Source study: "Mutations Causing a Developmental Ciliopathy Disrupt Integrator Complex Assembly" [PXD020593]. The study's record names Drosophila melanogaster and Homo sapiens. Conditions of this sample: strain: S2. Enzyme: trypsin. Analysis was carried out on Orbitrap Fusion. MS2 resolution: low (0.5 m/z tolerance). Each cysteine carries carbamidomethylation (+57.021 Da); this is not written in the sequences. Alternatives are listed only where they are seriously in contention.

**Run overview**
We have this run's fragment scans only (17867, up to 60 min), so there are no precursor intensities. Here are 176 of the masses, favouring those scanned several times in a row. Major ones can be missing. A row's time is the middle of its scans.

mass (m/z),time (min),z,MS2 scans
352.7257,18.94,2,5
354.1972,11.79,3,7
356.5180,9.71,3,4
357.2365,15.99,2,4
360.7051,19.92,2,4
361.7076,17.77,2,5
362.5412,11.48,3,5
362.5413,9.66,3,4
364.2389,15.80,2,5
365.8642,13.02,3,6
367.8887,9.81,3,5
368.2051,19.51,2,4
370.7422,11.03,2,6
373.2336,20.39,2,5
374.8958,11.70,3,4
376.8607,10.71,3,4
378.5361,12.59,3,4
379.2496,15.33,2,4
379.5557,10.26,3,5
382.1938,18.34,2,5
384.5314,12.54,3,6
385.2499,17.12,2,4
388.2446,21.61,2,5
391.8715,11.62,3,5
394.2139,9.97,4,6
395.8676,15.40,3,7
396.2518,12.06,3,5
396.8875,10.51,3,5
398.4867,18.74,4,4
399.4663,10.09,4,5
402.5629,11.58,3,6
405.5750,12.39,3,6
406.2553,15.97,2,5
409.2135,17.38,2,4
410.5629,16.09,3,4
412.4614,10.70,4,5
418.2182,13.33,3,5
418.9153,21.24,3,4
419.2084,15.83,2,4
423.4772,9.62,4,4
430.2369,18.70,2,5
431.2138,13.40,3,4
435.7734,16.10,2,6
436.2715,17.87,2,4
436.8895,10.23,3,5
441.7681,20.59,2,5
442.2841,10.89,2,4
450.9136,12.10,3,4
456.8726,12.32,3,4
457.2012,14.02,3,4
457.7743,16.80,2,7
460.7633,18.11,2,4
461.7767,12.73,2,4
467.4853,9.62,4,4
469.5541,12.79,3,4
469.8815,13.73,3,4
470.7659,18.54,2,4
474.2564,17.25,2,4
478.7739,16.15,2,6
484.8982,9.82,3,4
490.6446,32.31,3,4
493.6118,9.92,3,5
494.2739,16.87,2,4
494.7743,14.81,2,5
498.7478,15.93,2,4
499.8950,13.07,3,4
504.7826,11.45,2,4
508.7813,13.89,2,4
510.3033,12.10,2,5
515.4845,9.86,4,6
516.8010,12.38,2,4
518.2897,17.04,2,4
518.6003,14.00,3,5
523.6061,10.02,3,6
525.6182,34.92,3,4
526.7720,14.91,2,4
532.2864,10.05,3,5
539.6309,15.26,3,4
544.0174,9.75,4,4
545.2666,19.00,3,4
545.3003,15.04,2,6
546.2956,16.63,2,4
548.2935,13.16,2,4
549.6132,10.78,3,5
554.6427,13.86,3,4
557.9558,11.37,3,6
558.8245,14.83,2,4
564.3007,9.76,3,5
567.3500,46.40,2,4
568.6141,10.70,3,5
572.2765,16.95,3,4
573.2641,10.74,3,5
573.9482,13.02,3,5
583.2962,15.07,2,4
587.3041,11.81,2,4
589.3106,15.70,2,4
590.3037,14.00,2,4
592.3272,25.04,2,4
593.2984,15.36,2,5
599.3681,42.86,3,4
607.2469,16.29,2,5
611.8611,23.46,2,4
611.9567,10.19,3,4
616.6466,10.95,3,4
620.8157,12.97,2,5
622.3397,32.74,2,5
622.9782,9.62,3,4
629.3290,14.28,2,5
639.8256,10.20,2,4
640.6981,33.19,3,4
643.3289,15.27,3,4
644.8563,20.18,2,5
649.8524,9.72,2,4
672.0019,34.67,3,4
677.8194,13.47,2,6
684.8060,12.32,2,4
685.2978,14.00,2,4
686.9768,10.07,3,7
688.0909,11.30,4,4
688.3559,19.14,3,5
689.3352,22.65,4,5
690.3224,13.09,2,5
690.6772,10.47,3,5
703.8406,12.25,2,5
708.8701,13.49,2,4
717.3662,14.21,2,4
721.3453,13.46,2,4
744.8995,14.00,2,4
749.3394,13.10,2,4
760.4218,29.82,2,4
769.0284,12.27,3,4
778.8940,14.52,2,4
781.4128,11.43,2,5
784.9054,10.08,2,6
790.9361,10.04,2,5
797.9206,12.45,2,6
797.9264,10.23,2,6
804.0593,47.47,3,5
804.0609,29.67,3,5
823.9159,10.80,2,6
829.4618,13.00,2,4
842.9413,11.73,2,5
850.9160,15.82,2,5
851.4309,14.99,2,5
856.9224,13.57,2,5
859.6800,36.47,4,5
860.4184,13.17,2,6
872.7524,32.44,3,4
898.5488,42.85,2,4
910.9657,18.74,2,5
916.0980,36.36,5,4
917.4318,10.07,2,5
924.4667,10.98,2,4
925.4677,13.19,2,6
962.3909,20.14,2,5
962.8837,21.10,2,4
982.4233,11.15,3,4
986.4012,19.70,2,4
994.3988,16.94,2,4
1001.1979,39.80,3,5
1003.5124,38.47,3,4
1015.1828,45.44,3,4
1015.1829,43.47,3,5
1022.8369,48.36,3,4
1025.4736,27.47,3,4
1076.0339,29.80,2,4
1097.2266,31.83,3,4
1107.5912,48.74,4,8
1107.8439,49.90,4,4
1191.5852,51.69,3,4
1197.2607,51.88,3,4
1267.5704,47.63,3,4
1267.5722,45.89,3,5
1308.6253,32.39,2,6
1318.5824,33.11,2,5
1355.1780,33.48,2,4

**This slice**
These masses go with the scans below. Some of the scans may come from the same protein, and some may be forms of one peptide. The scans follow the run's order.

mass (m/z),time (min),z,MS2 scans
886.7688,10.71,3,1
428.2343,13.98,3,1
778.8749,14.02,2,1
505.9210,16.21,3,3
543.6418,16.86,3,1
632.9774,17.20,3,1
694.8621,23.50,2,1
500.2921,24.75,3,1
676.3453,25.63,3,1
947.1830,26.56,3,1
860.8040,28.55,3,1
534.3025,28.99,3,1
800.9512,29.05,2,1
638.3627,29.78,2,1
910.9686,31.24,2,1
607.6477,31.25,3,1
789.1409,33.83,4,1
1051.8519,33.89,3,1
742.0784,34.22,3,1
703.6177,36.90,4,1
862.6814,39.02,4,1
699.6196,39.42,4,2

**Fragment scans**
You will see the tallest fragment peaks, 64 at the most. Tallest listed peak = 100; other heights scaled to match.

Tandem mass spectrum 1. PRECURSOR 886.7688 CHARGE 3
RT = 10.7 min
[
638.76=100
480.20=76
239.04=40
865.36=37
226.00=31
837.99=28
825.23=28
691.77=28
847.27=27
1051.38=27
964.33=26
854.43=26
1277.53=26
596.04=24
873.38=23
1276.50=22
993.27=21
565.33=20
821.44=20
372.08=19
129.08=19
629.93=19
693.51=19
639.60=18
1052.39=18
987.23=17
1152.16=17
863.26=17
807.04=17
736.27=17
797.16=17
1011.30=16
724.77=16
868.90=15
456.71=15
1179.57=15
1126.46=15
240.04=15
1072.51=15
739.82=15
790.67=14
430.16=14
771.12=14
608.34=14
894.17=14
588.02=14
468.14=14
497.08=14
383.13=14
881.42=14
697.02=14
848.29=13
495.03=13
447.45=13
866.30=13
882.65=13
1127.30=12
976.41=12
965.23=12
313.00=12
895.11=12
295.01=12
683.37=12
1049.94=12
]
Assignments: b2 = 239.04, y3 = 383.13, b8++ = 456.71, b4 = 468.14, y4 = 480.20, b5 = 596.04, y5 = 608.34, y11++ = 638.76, b12++ = 691.77, y6 = 736.27, b7 = 825.23, y7 = 865.36, y7 iso1 = 866.30, y8 = 964.33, y8 iso1 = 965.23, b9 = 1011.30, y9 = 1051.38, y9 iso1 = 1052.39, b10 = 1126.46, b10 iso1 = 1127.30, y10 = 1179.57, y11 = 1276.50
Rank 1: THTQQTQSVDQQPQSVEQQPHVK
Confidence: 0.99
Not ruled out: nothing close
Source protein: HLH106 (SREBP, Q24146)

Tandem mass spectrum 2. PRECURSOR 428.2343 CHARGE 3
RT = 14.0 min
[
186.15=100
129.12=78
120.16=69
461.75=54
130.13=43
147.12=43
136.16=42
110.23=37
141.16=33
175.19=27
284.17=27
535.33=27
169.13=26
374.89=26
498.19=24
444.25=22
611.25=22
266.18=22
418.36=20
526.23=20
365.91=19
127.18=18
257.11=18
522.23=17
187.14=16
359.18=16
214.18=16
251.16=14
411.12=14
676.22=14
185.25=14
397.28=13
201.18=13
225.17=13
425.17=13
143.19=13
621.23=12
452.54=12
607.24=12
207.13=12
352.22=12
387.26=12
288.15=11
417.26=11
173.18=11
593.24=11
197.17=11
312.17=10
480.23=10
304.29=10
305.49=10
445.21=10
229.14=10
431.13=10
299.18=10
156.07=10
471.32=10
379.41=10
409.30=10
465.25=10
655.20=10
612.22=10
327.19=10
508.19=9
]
Assignments: imm H = 110.23, imm F = 120.16, y1-H2O = 129.12, y1 = 147.12, a2 = 186.15, b2 = 214.18, y2 = 284.17, y6++ = 374.89, y3 = 397.28, y7++ = 418.36, y8++ = 461.75, y4 = 498.19, b5 or y9++ = 535.33, y5 = 611.25, y5 iso1 = 612.22
Rank 1: NVFSSHLTIHK
Confidence: 0.99
Not ruled out: nothing close
Source protein: Phosphatidylinositol 5-phosphate 4-kinase, isoform A (PIP4K, Q8SXX1)

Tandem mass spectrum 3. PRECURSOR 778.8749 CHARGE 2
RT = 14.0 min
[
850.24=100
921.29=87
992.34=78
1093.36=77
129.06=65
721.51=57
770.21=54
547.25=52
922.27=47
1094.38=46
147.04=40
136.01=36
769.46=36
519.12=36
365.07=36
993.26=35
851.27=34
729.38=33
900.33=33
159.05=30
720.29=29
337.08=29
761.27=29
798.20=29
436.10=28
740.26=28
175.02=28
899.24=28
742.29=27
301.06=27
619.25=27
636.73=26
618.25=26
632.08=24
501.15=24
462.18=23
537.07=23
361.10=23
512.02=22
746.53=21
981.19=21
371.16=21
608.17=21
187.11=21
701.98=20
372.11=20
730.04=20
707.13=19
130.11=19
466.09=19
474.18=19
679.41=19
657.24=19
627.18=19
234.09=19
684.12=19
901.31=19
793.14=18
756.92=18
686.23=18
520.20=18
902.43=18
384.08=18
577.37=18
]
Assignments: y1-H2O = 129.06, imm Y = 136.01, y1 = 147.04, a2 = 159.05, b2 = 187.11, b4 = 301.06, y3 = 361.10, a5 = 436.10, y4 = 462.18, a6 = 537.07, y11++ = 547.25, a7 = 608.17, b7-H2O = 618.25, y13++ = 657.24, b8 = 707.13, y15++ = 729.38, precursor-H2O++ = 770.21, y7 = 793.14, y8 = 850.24, y9 = 921.29, y9 iso1 = 922.27, y10 = 992.34, y10 iso1 = 993.26, y11 = 1093.36, y11 iso1 = 1094.38
Rank 1: VSGGYTAAGSEDTTIK
Confidence: 0.99
Not ruled out: nothing close
Source protein: Chromosome transmission fidelity 4 (Ctf4, Q494K2)

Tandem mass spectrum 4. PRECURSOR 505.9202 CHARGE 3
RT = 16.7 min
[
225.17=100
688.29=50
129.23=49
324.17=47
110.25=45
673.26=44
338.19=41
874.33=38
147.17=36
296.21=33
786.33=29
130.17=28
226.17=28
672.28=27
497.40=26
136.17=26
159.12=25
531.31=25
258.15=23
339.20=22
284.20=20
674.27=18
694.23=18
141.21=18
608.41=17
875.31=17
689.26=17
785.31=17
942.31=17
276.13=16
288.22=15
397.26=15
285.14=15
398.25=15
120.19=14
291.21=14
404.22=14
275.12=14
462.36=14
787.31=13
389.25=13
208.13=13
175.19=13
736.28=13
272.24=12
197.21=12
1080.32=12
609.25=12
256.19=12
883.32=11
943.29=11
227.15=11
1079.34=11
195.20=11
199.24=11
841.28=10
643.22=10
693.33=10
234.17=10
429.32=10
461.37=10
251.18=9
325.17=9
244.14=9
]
Assignments: none made
Rank 1: unknown

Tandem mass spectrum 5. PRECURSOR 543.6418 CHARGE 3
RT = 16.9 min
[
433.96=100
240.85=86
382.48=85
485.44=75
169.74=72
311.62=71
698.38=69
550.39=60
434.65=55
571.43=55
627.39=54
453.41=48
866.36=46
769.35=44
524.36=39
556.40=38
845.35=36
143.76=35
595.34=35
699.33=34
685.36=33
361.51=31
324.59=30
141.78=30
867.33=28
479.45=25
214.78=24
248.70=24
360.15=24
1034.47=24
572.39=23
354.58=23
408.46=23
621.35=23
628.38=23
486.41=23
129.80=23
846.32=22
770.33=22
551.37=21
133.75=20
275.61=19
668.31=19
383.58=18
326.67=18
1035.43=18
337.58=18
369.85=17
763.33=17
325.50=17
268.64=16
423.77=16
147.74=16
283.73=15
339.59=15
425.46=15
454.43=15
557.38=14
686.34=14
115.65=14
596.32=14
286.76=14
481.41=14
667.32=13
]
Assignments: b10++ = 382.48, y10++ = 433.96, b6 = 453.41, b6 iso1 = 454.43, y5 = 485.44, y5 iso1 = 486.41, b7 = 524.36, y6 = 556.40, y6 iso1 = 557.38, b8 = 595.34, b8 iso1 = 596.32, b16++ = 621.35, y7 = 627.39, y7 iso1 = 628.38, y8 = 698.38, y8 iso1 = 699.33, b10 = 763.33, y9 = 769.35, y9 iso1 = 770.33, y10 = 866.36, y10 iso1 = 867.33, y12 = 1034.47, y12 iso1 = 1035.43
Rank 1: AAAPAAAAPAPAAAAPAVAK
Confidence: 0.90
Not ruled out: nothing close
Source protein: Large ribosomal subunit protein eL22 (RpL22, P50887)

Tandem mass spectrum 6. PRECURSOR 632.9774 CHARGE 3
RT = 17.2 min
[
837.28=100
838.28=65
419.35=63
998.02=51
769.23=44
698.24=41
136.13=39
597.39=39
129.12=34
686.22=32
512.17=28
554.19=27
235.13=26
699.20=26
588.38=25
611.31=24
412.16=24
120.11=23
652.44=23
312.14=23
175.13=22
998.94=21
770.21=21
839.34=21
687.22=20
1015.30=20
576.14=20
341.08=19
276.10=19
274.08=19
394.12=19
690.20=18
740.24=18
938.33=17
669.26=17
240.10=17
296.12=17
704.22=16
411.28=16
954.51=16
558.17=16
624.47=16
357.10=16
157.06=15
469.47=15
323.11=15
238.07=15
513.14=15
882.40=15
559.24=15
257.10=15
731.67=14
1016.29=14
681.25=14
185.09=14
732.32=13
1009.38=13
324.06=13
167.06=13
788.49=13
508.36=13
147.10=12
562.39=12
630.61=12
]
Assignments: imm F = 120.11, b2++ = 129.12, y1-H2O or y2++ = 157.06, y1 = 175.13, b2-NH3 = 240.10, b2 = 257.10, y2 = 312.14, b3-NH3 = 341.08, b4-NH3 = 412.16, y7++ = 419.35, y4 = 554.19, b5-H2O = 558.17, b5 = 576.14, y11++ = 597.39, y5 = 669.26, b6-H2O = 686.22, b6 = 704.22, y6 = 740.24, y7 = 837.28, y7 iso1 = 838.28, y8 = 938.33, y9 = 1009.38
Rank 1: QQTAFQPSATPADLEHR
Confidence: 0.99
Not ruled out: nothing close
Source protein: Chromosome transmission fidelity 4 (Ctf4, Q494K2)

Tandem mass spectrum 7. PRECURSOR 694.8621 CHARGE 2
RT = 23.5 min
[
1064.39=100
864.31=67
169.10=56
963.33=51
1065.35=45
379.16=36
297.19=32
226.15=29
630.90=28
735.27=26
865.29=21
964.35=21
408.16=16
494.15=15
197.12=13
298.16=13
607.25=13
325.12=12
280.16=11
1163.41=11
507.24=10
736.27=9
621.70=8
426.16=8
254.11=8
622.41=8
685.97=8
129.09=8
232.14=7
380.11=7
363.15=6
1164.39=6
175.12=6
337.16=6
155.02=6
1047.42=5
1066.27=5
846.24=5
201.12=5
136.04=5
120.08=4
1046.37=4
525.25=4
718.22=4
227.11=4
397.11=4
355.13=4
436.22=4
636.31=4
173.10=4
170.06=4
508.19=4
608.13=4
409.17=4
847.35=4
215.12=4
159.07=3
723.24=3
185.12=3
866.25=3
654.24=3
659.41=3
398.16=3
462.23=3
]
Assignments: imm F = 120.08, b2 = 129.09, y1 = 175.12, y2-NH3 = 215.12, b3 = 226.15, y2 = 232.14, a4 = 297.19, b4 = 325.12, y3 = 379.16, y3 iso1 = 380.11, b5-H2O = 408.16, b5 = 426.16, y4 = 494.15, b6-H2O = 507.24, b6-H2O iso1 = 508.19, b6 = 525.25, y5 = 607.25, y5 iso1 = 608.13, y11++ = 630.90, b7-H2O = 636.31, b7 = 654.24, y12++ = 659.41, precursor-H2O++ = 685.97, y6-NH3 = 718.22, y6 = 735.27, y6 iso1 = 736.27, y7-H2O = 846.24, y7 = 864.31, y7 iso1 = 865.29, y8 = 963.33, y8 iso1 = 964.35, y9-H2O = 1046.37, y9-NH3 = 1047.42, y9 = 1064.39, y9 iso1 = 1065.35, y10 = 1163.41, y10 iso1 = 1164.39
Rank 1: AGPVTVEQLDFGR
Confidence: 0.99
Not ruled out: nothing close
Source protein: Transcription factor Jra (Jra, P18289)

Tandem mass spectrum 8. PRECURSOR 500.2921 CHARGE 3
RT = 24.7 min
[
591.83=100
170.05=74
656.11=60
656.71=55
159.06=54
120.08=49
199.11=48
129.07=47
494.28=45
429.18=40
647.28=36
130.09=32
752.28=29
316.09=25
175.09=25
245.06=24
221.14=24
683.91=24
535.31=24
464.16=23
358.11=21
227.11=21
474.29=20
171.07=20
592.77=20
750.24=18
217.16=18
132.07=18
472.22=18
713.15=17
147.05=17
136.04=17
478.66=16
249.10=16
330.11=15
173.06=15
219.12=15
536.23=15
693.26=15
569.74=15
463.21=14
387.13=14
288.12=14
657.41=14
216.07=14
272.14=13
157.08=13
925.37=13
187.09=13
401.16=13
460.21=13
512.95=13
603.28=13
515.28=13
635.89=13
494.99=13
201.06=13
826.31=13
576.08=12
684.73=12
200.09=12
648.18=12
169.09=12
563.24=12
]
Assignments: imm F = 120.08, y1-H2O = 129.07, y1 = 147.05, a2 = 199.11, b2 = 227.11, y8++ = 463.21, precursor-H2O+++ = 494.28, y9++ = 512.95, y10++ = 563.24, y12++ = 693.26, y7 = 826.31, y8 = 925.37
Rank 1: LLFTVVIHNDSIK
Confidence: 0.99
Not ruled out: nothing close
Source protein: Zinc finger protein su(Hw) (su(Hw), P08970)

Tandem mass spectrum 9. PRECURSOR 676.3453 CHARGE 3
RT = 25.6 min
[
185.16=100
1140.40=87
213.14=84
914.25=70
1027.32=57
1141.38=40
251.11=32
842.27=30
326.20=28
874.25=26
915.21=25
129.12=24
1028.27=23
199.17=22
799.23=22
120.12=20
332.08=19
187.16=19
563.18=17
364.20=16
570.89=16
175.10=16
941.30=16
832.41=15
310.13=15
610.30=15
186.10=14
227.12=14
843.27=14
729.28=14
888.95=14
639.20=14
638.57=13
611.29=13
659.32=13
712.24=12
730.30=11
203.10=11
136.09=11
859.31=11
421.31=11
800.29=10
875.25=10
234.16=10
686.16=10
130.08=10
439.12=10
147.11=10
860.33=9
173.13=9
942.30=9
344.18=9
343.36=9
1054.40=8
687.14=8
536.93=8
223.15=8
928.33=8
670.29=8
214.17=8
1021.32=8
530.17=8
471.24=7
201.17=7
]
Assignments: imm Y = 136.09, y1 = 175.10, a2 = 223.15, b2 = 251.11, b3 = 364.20, y8++ = 471.24, b5 = 610.30, precursor-H2O+++ = 670.29, y5 = 686.16, y14++ or a7 = 832.41, y7 = 842.27, y7 iso1 = 843.27, y15++ = 888.95, y8 = 941.30, y8 iso1 = 942.30, y9 = 1054.40
Rank 1: LHIMDYSLLVGVHDCVR
Confidence: 0.99
Not ruled out: nothing close
Source protein: Phosphatidylinositol 5-phosphate 4-kinase, isoform A (PIP4K, Q8SXX1)

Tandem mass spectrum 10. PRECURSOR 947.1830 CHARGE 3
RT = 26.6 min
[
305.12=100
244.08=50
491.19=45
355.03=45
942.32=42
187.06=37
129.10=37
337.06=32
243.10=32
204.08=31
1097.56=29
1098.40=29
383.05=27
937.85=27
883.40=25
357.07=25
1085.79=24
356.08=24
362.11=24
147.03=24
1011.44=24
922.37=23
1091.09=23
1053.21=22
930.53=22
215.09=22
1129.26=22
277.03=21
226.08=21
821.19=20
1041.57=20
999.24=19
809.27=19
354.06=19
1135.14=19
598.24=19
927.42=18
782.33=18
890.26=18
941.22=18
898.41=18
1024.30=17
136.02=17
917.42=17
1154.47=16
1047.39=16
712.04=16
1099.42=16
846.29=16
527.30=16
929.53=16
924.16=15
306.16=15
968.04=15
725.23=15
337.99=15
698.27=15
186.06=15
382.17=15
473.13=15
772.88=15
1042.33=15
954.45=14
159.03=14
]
Assignments: y1 = 147.03, y2 = 244.08, y3 = 357.07, y5 = 598.24, y7 = 782.33, y8 = 883.40, precursor-H2O+++ = 941.22, y9 = 954.45, y10 = 1011.44, b12-NH3 = 1154.47
Rank 1: MKTPVSAAANLSIQNAGSSGATAIQIIPK
Confidence: 0.90
Not ruled out: nothing close
Source protein: Transcription factor Jra (Jra, P18289)

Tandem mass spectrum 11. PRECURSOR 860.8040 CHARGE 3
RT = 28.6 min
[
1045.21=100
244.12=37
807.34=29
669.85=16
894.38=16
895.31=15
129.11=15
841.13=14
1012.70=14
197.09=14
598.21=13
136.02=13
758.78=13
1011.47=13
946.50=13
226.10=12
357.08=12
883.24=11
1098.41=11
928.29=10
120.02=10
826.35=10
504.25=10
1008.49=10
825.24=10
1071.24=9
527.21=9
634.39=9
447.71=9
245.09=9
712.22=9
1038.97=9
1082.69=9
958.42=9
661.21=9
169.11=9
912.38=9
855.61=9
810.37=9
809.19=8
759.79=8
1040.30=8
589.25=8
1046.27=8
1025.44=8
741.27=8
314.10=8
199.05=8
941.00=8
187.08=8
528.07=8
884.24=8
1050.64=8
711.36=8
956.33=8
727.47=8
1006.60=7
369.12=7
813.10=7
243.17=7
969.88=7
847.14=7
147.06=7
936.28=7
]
Relative to scan 10, this peptide measures about 259.14 Da lighter. Recurring here: scan 10's y1, y2, y3, y8 and y10.
Assignments: y1 = 147.06, b2 = 199.05, y2-H2O = 226.10, y2 = 244.12, y3 = 357.08, b6 = 527.21, y5 or b7 = 598.21, b13++ = 634.39, b14++ = 669.85, y6 = 711.36, b8 = 712.22, b9-H2O = 807.34, b9 = 825.24, y8 = 883.24, y8 iso1 = 884.24, b10-H2O = 894.38, b10 = 912.38, y10 = 1011.47, b11 = 1025.44, y11 or y23++ = 1098.41
Rank 1: TPVSAAANLSIQNAGSSGATAIQIIPK
Confidence: 0.99
Not ruled out: nothing close
Source protein: Transcription factor Jra (Jra, P18289)

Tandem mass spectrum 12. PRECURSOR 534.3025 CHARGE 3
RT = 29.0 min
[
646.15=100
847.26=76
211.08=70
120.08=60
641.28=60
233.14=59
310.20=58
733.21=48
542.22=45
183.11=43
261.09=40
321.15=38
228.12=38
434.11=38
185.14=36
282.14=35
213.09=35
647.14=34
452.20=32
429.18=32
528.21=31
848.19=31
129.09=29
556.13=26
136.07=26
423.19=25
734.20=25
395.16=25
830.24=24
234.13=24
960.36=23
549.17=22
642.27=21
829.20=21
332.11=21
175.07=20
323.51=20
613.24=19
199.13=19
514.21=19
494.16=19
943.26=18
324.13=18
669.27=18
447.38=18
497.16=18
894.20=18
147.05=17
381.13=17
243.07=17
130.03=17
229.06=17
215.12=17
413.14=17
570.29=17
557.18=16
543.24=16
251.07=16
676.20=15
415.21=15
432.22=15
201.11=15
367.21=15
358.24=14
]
Assignments: imm F = 120.08, y1 = 147.05, a2 = 233.14, b2-H2O = 243.07, b2 = 261.09, y3 = 321.15, b3 = 332.11, y7-H2O++ = 358.24, y7++ = 367.21, y8-H2O++ = 415.21, b4 = 429.18, y4 = 434.11, a5 = 514.21, precursor-H2O+++ = 528.21, b5 = 542.22, b5 iso1 = 543.24, y5 = 549.17, b6 = 641.28, b6 iso1 = 642.27, y6 = 646.15, y6 iso1 = 647.14, y7 = 733.21, y7 iso1 = 734.20, y8-NH3 = 830.24, y8 = 847.26, y8 iso1 = 848.19, y9 = 960.36
Rank 1: IFAPLVINSPDLSSK
Confidence: 0.99
Not ruled out: nothing close
Source protein: Transcription factor Jra (Jra, P18289)

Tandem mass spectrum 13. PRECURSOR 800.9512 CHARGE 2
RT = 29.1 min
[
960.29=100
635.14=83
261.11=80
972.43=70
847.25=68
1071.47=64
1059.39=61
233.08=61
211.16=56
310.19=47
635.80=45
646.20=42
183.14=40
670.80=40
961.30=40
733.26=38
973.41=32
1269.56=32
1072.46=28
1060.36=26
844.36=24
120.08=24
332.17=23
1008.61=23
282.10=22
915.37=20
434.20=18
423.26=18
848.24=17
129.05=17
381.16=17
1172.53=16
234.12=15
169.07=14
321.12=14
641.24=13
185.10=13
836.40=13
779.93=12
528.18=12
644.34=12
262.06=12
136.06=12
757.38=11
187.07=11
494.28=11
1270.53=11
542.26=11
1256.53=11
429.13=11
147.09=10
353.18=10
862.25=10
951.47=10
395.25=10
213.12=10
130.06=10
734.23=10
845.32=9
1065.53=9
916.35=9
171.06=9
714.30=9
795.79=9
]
The same neutral mass as scan 12, in a different charge state and at about the same time. Shared peaks include that scan's b6, y1, y3, y4, y6, y7, y8 and y9.
Assignments: imm F = 120.08, y1-H2O = 129.05, y1 = 147.09, a2 = 233.08, b2 = 261.11, y3 = 321.12, b3 = 332.17, b4 = 429.13, y4 = 434.20, b5 = 542.26, y12++ = 635.14, b6 = 641.24, y6 = 646.20, y13++ = 670.80, y7 = 733.26, y7 iso1 = 734.23, y8 = 847.25, y8 iso1 = 848.24, y9 = 960.29, y9 iso1 = 961.30, y10 = 1059.39, y10 iso1 = 1060.36, y11 = 1172.53, y12 = 1269.56, y12 iso1 = 1270.53
Rank 1: IFAPLVINSPDLSSK
Confidence: 0.99
Not ruled out: nothing close
Source protein: Transcription factor Jra (Jra, P18289)

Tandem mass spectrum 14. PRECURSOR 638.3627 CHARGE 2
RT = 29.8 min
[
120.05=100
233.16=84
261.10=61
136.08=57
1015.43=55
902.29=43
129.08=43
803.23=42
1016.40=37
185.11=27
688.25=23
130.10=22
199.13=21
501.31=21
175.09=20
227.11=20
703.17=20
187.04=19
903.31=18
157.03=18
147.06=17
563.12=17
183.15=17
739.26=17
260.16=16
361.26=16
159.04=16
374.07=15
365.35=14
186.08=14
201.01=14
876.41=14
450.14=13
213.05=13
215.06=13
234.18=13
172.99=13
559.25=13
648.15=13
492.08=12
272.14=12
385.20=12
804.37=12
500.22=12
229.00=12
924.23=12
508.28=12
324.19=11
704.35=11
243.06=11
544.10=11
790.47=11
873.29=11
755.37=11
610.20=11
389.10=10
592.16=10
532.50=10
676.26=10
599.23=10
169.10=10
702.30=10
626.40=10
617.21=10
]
Assignments: y1-H2O = 129.08, y1 = 147.06, a2 = 233.16, b2-H2O or y2-NH3 = 243.06, y2 = 260.16, b2 = 261.10, b3 = 374.07, y3 = 389.10, y9++ = 508.28, y5 = 559.25, y6 = 688.25, y7 = 803.23, y7 iso1 = 804.37, y8 = 902.29, y8 iso1 = 903.31, y9 = 1015.43
Rank 1: FLLVDEGLELK
Confidence: 0.99
Not ruled out: nothing close
Source protein: Probable RNA 3'-terminal phosphate cyclase-like protein (Rtc1, P56175)

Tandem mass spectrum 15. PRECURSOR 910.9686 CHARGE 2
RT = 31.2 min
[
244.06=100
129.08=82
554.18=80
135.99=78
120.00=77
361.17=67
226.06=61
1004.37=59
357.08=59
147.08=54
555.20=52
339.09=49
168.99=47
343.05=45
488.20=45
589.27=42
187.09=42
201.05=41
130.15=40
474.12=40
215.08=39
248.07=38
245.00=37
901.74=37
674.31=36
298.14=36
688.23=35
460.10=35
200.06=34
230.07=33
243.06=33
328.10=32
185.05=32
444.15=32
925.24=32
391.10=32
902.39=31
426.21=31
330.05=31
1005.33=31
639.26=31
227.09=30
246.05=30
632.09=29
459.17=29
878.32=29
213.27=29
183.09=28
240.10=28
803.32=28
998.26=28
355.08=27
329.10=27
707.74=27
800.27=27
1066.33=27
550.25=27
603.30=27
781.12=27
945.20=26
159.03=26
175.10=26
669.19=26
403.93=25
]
Assignments: y1 = 147.08, b2-H2O = 226.06, b2 = 244.06, y2 = 248.07, b3-H2O = 339.09, b3 = 357.08, y3 = 361.17, y8++ = 459.17, y4 = 474.12, b4 = 488.20, y10-H2O++ = 550.25, y5 = 589.27, b5 = 603.30, y6 = 688.23, b7-NH3 = 800.27, y7 = 803.32, precursor-H2O++ = 901.74, y9 = 1004.37, y9 iso1 = 1005.33
Rank 1: DKLMDTLSNDVDLLTK
Confidence: 0.99
Not ruled out: nothing close
Source protein: Phosphatidylinositol 5-phosphate 4-kinase, isoform A (PIP4K, Q8SXX1)

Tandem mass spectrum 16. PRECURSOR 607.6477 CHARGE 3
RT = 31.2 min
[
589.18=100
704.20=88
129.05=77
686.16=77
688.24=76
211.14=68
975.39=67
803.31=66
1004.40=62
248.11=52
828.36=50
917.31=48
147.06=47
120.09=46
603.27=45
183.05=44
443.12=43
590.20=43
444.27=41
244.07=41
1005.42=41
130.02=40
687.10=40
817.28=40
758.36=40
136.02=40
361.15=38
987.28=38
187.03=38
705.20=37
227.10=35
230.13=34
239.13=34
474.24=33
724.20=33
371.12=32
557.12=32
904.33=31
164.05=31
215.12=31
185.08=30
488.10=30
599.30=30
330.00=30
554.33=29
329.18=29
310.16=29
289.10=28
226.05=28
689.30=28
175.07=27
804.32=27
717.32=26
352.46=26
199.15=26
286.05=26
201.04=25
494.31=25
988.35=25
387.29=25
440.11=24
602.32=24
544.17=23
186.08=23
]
The same neutral mass as scan 15, at another charge and at about the same time. The peaks in common include scan 15's y1, y2, y3, y4, y5, y6, y7 and y9.
Assignments: y1 = 147.06, b2-H2O = 226.05, b2 = 244.07, y2 = 248.11, a3 = 329.18, b6++ = 352.46, y3 = 361.15, y4 = 474.24, b4 = 488.10, y5 = 589.18, y5 iso1 = 590.20, b5 = 603.27, y6 = 688.24, y6 iso1 = 689.30, b6 = 704.20, b6 iso1 = 705.20, y7 = 803.31, y7 iso1 = 804.32, b7 = 817.28, b8 = 904.33, y8 = 917.31, y9 = 1004.40, y9 iso1 = 1005.42
Rank 1: DKLMDTLSNDVDLLTK
Confidence: 0.99
Not ruled out: nothing close
Source protein: Phosphatidylinositol 5-phosphate 4-kinase, isoform A (PIP4K, Q8SXX1)

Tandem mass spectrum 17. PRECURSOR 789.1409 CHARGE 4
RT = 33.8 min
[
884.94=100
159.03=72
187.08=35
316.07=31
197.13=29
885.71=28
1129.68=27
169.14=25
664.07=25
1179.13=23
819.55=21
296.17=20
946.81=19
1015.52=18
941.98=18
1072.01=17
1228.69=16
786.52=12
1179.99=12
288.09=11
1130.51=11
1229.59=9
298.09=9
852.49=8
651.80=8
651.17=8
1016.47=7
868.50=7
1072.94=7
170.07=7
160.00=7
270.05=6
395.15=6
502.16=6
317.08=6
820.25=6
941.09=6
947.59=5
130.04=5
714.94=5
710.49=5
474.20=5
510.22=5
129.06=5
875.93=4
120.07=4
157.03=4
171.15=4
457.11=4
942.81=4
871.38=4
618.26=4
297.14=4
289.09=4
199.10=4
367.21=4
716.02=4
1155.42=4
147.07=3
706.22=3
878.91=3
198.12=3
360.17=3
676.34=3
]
Assignments: imm F = 120.07, y1-H2O = 129.06, y1-NH3 = 130.04, y1 = 147.07, imm W = 159.03, b2-H2O = 169.14, b2 = 187.08, a3 = 288.09, b3-H2O = 298.09, b3 = 316.07, y4 = 360.17, b4 = 502.16, y6 = 618.26, y12++ = 651.80, y21+++ = 819.55, y22+++ = 852.49, y23+++ = 884.94, y16++ = 941.98, y24+++ or y9 = 946.81, y17++ = 1015.52, y18++ = 1072.01, y19++ = 1129.68, y20++ = 1179.13, y21++ = 1228.69
Rank 1: SVEWPVVVDLFFYRDPEEAEKEEAAAK
Confidence: 0.99
Not ruled out: nothing close
Source protein: Small ribosomal subunit protein uS2 (sta, P38979)

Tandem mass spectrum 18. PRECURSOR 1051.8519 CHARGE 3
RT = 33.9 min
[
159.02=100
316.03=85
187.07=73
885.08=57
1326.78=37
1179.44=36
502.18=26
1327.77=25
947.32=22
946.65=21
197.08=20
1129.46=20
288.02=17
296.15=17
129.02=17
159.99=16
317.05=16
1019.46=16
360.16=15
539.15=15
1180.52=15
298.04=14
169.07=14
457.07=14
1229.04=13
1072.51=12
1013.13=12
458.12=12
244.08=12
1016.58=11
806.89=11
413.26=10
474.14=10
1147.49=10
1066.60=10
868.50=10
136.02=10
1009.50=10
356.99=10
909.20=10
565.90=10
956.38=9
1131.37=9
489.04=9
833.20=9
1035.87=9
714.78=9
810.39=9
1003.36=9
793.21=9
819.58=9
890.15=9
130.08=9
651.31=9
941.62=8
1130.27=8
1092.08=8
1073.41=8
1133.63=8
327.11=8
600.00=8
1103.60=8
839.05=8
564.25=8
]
Same neutral mass as scan 17, in a different charge state and at about the same time. Recurring here: scan 17's b4, y4, y12++, y19++, y20++, y21++, y21+++ and y23+++.
Assignments: y1-H2O = 129.02, imm Y = 136.02, imm W = 159.02, b2-H2O = 169.07, b2 = 187.07, a3 = 288.02, b3-H2O = 298.04, b3 = 316.03, y4 = 360.16, b4 = 502.18, y12++ = 651.31, y21+++ = 819.58, y15++ or a8 = 868.50, y23+++ = 885.08, b26+++ = 1003.36, y18++ = 1072.51, y19++ = 1129.46, y20++ = 1179.44, y21++ = 1229.04, y23++ = 1326.78
Rank 1: SVEWPVVVDLFFYRDPEEAEKEEAAAK
Confidence: 0.99
Not ruled out: nothing close
Source protein: Small ribosomal subunit protein uS2 (sta, P38979)

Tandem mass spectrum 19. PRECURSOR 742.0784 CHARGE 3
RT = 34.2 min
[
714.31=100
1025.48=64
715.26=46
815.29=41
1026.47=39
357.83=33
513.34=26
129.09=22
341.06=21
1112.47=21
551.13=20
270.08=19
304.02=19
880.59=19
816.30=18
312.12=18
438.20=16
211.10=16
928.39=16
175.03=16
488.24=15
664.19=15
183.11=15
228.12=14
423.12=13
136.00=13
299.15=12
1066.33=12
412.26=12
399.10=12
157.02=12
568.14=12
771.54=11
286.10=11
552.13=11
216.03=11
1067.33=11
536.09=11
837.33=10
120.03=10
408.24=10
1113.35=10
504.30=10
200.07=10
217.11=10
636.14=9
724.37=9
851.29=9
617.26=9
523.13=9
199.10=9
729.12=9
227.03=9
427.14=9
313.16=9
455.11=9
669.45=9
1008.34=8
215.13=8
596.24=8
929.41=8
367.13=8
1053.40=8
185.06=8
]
Assignments: a2 = 129.09, b2 = 157.02, y1 = 175.03, b3 = 270.08, b4 = 341.06, y6++ = 357.83, y7++ = 408.24, a5 = 427.14, b5 = 455.11, y4 = 488.24, y9++ = 513.34, y5 = 617.26, y12++ = 664.19, y6 = 714.31, y6 iso1 = 715.26, y13++ = 729.12, y7 = 815.29, y7 iso1 = 816.30, y8 = 928.39, y8 iso1 = 929.41, y9 = 1025.48, y9 iso1 = 1026.47, b11 or y10 = 1112.47
Rank 1: GVLANLISESQSPLTPESIIR
Confidence: 0.99
Not ruled out: nothing close
Source protein: Gamma-tubulin complex component (Q5BIB1)

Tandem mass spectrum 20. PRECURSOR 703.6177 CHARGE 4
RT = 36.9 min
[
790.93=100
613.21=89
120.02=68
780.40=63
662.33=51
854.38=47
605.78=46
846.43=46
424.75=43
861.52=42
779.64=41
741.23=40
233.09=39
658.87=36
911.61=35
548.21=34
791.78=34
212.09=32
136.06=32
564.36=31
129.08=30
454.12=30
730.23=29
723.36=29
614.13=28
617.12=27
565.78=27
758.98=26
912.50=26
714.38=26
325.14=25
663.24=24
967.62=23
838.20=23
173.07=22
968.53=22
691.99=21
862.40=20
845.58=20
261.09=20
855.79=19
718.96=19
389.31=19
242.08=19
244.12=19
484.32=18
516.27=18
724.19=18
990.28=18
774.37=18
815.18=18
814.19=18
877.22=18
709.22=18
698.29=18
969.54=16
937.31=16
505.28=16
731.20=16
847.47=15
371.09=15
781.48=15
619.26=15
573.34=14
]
Assignments: imm F = 120.02, imm Y = 136.06, a2 = 233.09, b2 = 261.09, y10++ = 605.78, y11++ = 662.33, y5 = 709.22, b6 = 714.38, y12++ = 718.96, y14++ = 790.93, y6 = 838.20, y16++ = 911.61, y7 = 937.31
Rank 1: FLPNLEYLLQGSILDSAVEHLM[+15.9949]HR
Confidence: 0.99
Not ruled out: nothing close
Source protein: Mediator of RNA polymerase II transcription subunit 18 (MED18, Q9XZT1)

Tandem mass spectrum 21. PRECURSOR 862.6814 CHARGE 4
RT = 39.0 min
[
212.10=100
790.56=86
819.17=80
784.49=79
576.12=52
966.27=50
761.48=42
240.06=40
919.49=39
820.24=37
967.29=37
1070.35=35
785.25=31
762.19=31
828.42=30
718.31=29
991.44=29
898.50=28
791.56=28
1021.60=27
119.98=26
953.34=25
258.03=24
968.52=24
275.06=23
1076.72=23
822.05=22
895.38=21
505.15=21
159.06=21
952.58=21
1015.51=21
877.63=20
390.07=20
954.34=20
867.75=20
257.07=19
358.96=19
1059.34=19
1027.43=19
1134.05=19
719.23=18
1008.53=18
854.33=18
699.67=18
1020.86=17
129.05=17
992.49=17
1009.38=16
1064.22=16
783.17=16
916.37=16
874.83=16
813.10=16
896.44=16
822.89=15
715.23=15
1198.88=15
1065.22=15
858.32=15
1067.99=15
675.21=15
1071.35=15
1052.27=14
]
Assignments: y1-H2O or b2++ = 129.05, b2 = 257.07, b17++ = 916.37, y8-H2O = 952.58, b18++ = 966.27, b10-NH3 = 1021.60
Rank 1: KKSPNLNANAVCDTM[+15.9949]AVTAM[+15.9949]IQSHLPEAYLK
Confidence: 0.40
Not ruled out: nothing close
Source protein: Glucosylceramide transporter ABCA12 (ABCA12, Q86UK0, Homo sapiens), if the peptide is right

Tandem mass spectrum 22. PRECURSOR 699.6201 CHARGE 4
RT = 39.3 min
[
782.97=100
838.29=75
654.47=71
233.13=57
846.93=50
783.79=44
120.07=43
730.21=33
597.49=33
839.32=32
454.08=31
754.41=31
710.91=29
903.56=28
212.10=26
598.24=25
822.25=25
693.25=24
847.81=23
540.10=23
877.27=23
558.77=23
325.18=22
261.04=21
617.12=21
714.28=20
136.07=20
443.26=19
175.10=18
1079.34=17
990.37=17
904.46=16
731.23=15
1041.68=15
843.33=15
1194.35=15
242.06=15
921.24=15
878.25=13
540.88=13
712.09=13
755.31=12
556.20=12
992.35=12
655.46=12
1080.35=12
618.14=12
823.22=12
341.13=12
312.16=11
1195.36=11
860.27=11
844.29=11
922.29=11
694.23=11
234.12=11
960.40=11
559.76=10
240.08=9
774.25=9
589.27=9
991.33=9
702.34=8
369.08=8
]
Against scan 20, the neutral mass is about 15.99 Da lighter. The peaks in common include scan 20's b2 and b6. Moved by the same mass, divided by the ion's charge: that scan's y5 to 693.25, y6 to 822.25, y7 to 921.24, y11++ to 654.47, y12++ to 710.91.
Assignments: imm F = 120.07, imm Y = 136.07, y1 = 175.10, a2 = 233.13, b2 = 261.04, y2 = 312.16, y3 = 443.26, b4-H2O = 454.08, y4 = 556.20, y11++ = 654.47, y5 = 693.25, y5 iso1 = 694.23, y12++ = 710.91, b6 = 714.28, y13++ = 754.41, y14++ = 782.97, y6 = 822.25, y6 iso1 = 823.22, y15++ = 846.93, b7-NH3 = 860.27, b7 = 877.27, b7 iso1 = 878.25, y16++ = 903.56, y7 = 921.24, y7 iso1 = 922.29, y17++ = 960.40, b8 = 990.37, b8 iso1 = 991.33, y8 = 992.35, y18++ = 1041.68, y9 = 1079.34, y9 iso1 = 1080.35, y10 = 1194.35, y10 iso1 = 1195.36
Rank 1: FLPNLEYLLQGSILDSAVEHLMHR
Confidence: 0.99
Not ruled out: nothing close
Source protein: Mediator of RNA polymerase II transcription subunit 18 (MED18, Q9XZT1)

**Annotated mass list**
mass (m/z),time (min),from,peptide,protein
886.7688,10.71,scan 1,THTQQTQSVDQQPQSVEQQPHVK,SREBP
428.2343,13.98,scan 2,NVFSSHLTIHK,PIP4K
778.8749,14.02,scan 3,VSGGYTAAGSEDTTIK,Ctf4
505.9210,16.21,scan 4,unknown,-
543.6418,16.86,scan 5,AAAPAAAAPAPAAAAPAVAK,RpL22
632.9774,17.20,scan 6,QQTAFQPSATPADLEHR,Ctf4
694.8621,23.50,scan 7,AGPVTVEQLDFGR,Jra
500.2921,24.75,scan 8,LLFTVVIHNDSIK,su(Hw)
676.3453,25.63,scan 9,LHIMDYSLLVGVHDCVR,PIP4K
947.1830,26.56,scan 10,MKTPVSAAANLSIQNAGSSGATAIQIIPK,Jra
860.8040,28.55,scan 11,TPVSAAANLSIQNAGSSGATAIQIIPK,Jra
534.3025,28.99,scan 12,IFAPLVINSPDLSSK,Jra
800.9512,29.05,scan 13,IFAPLVINSPDLSSK,Jra
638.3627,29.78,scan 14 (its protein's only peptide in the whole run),FLLVDEGLELK,Rtc1 (rests on one peptide)
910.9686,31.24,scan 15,DKLMDTLSNDVDLLTK,PIP4K
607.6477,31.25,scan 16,DKLMDTLSNDVDLLTK,PIP4K
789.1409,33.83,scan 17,SVEWPVVVDLFFYRDPEEAEKEEAAAK,sta
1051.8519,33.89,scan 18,SVEWPVVVDLFFYRDPEEAEKEEAAAK,sta
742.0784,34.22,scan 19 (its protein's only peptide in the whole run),GVLANLISESQSPLTPESIIR,Gamma-tubulin complex component (Q5BIB1) (rests on one peptide)
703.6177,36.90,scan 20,FLPNLEYLLQGSILDSAVEHLM[+15.9949]HR,MED18
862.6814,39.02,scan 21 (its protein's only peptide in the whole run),KKSPNLNANAVCDTM[+15.9949]AVTAM[+15.9949]IQSHLPEAYLK (only a guess),"ABCA12, if the peptide is right (rests on one peptide)"
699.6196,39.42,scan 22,FLPNLEYLLQGSILDSAVEHLMHR,MED18

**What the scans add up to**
- Scans 2, 9, 15 and 16: 3 peptides of Phosphatidylinositol 5-phosphate 4-kinase, isoform A (PIP4K, Q8SXX1). These scans cover residues 196-206 and 251-283 of its 404 residues.
- Scans 3 and 6: 2 peptides of Chromosome transmission fidelity 4 (Ctf4, Q494K2). These scans cover residues 102-117 and 390-406 of its 895 residues.
- Scans 7, 10, 11, 12 and 13: 4 peptides of Transcription factor Jra (Jra, P18289). These scans cover residues 1-29, 74-88 and 118-130 of its 289 residues.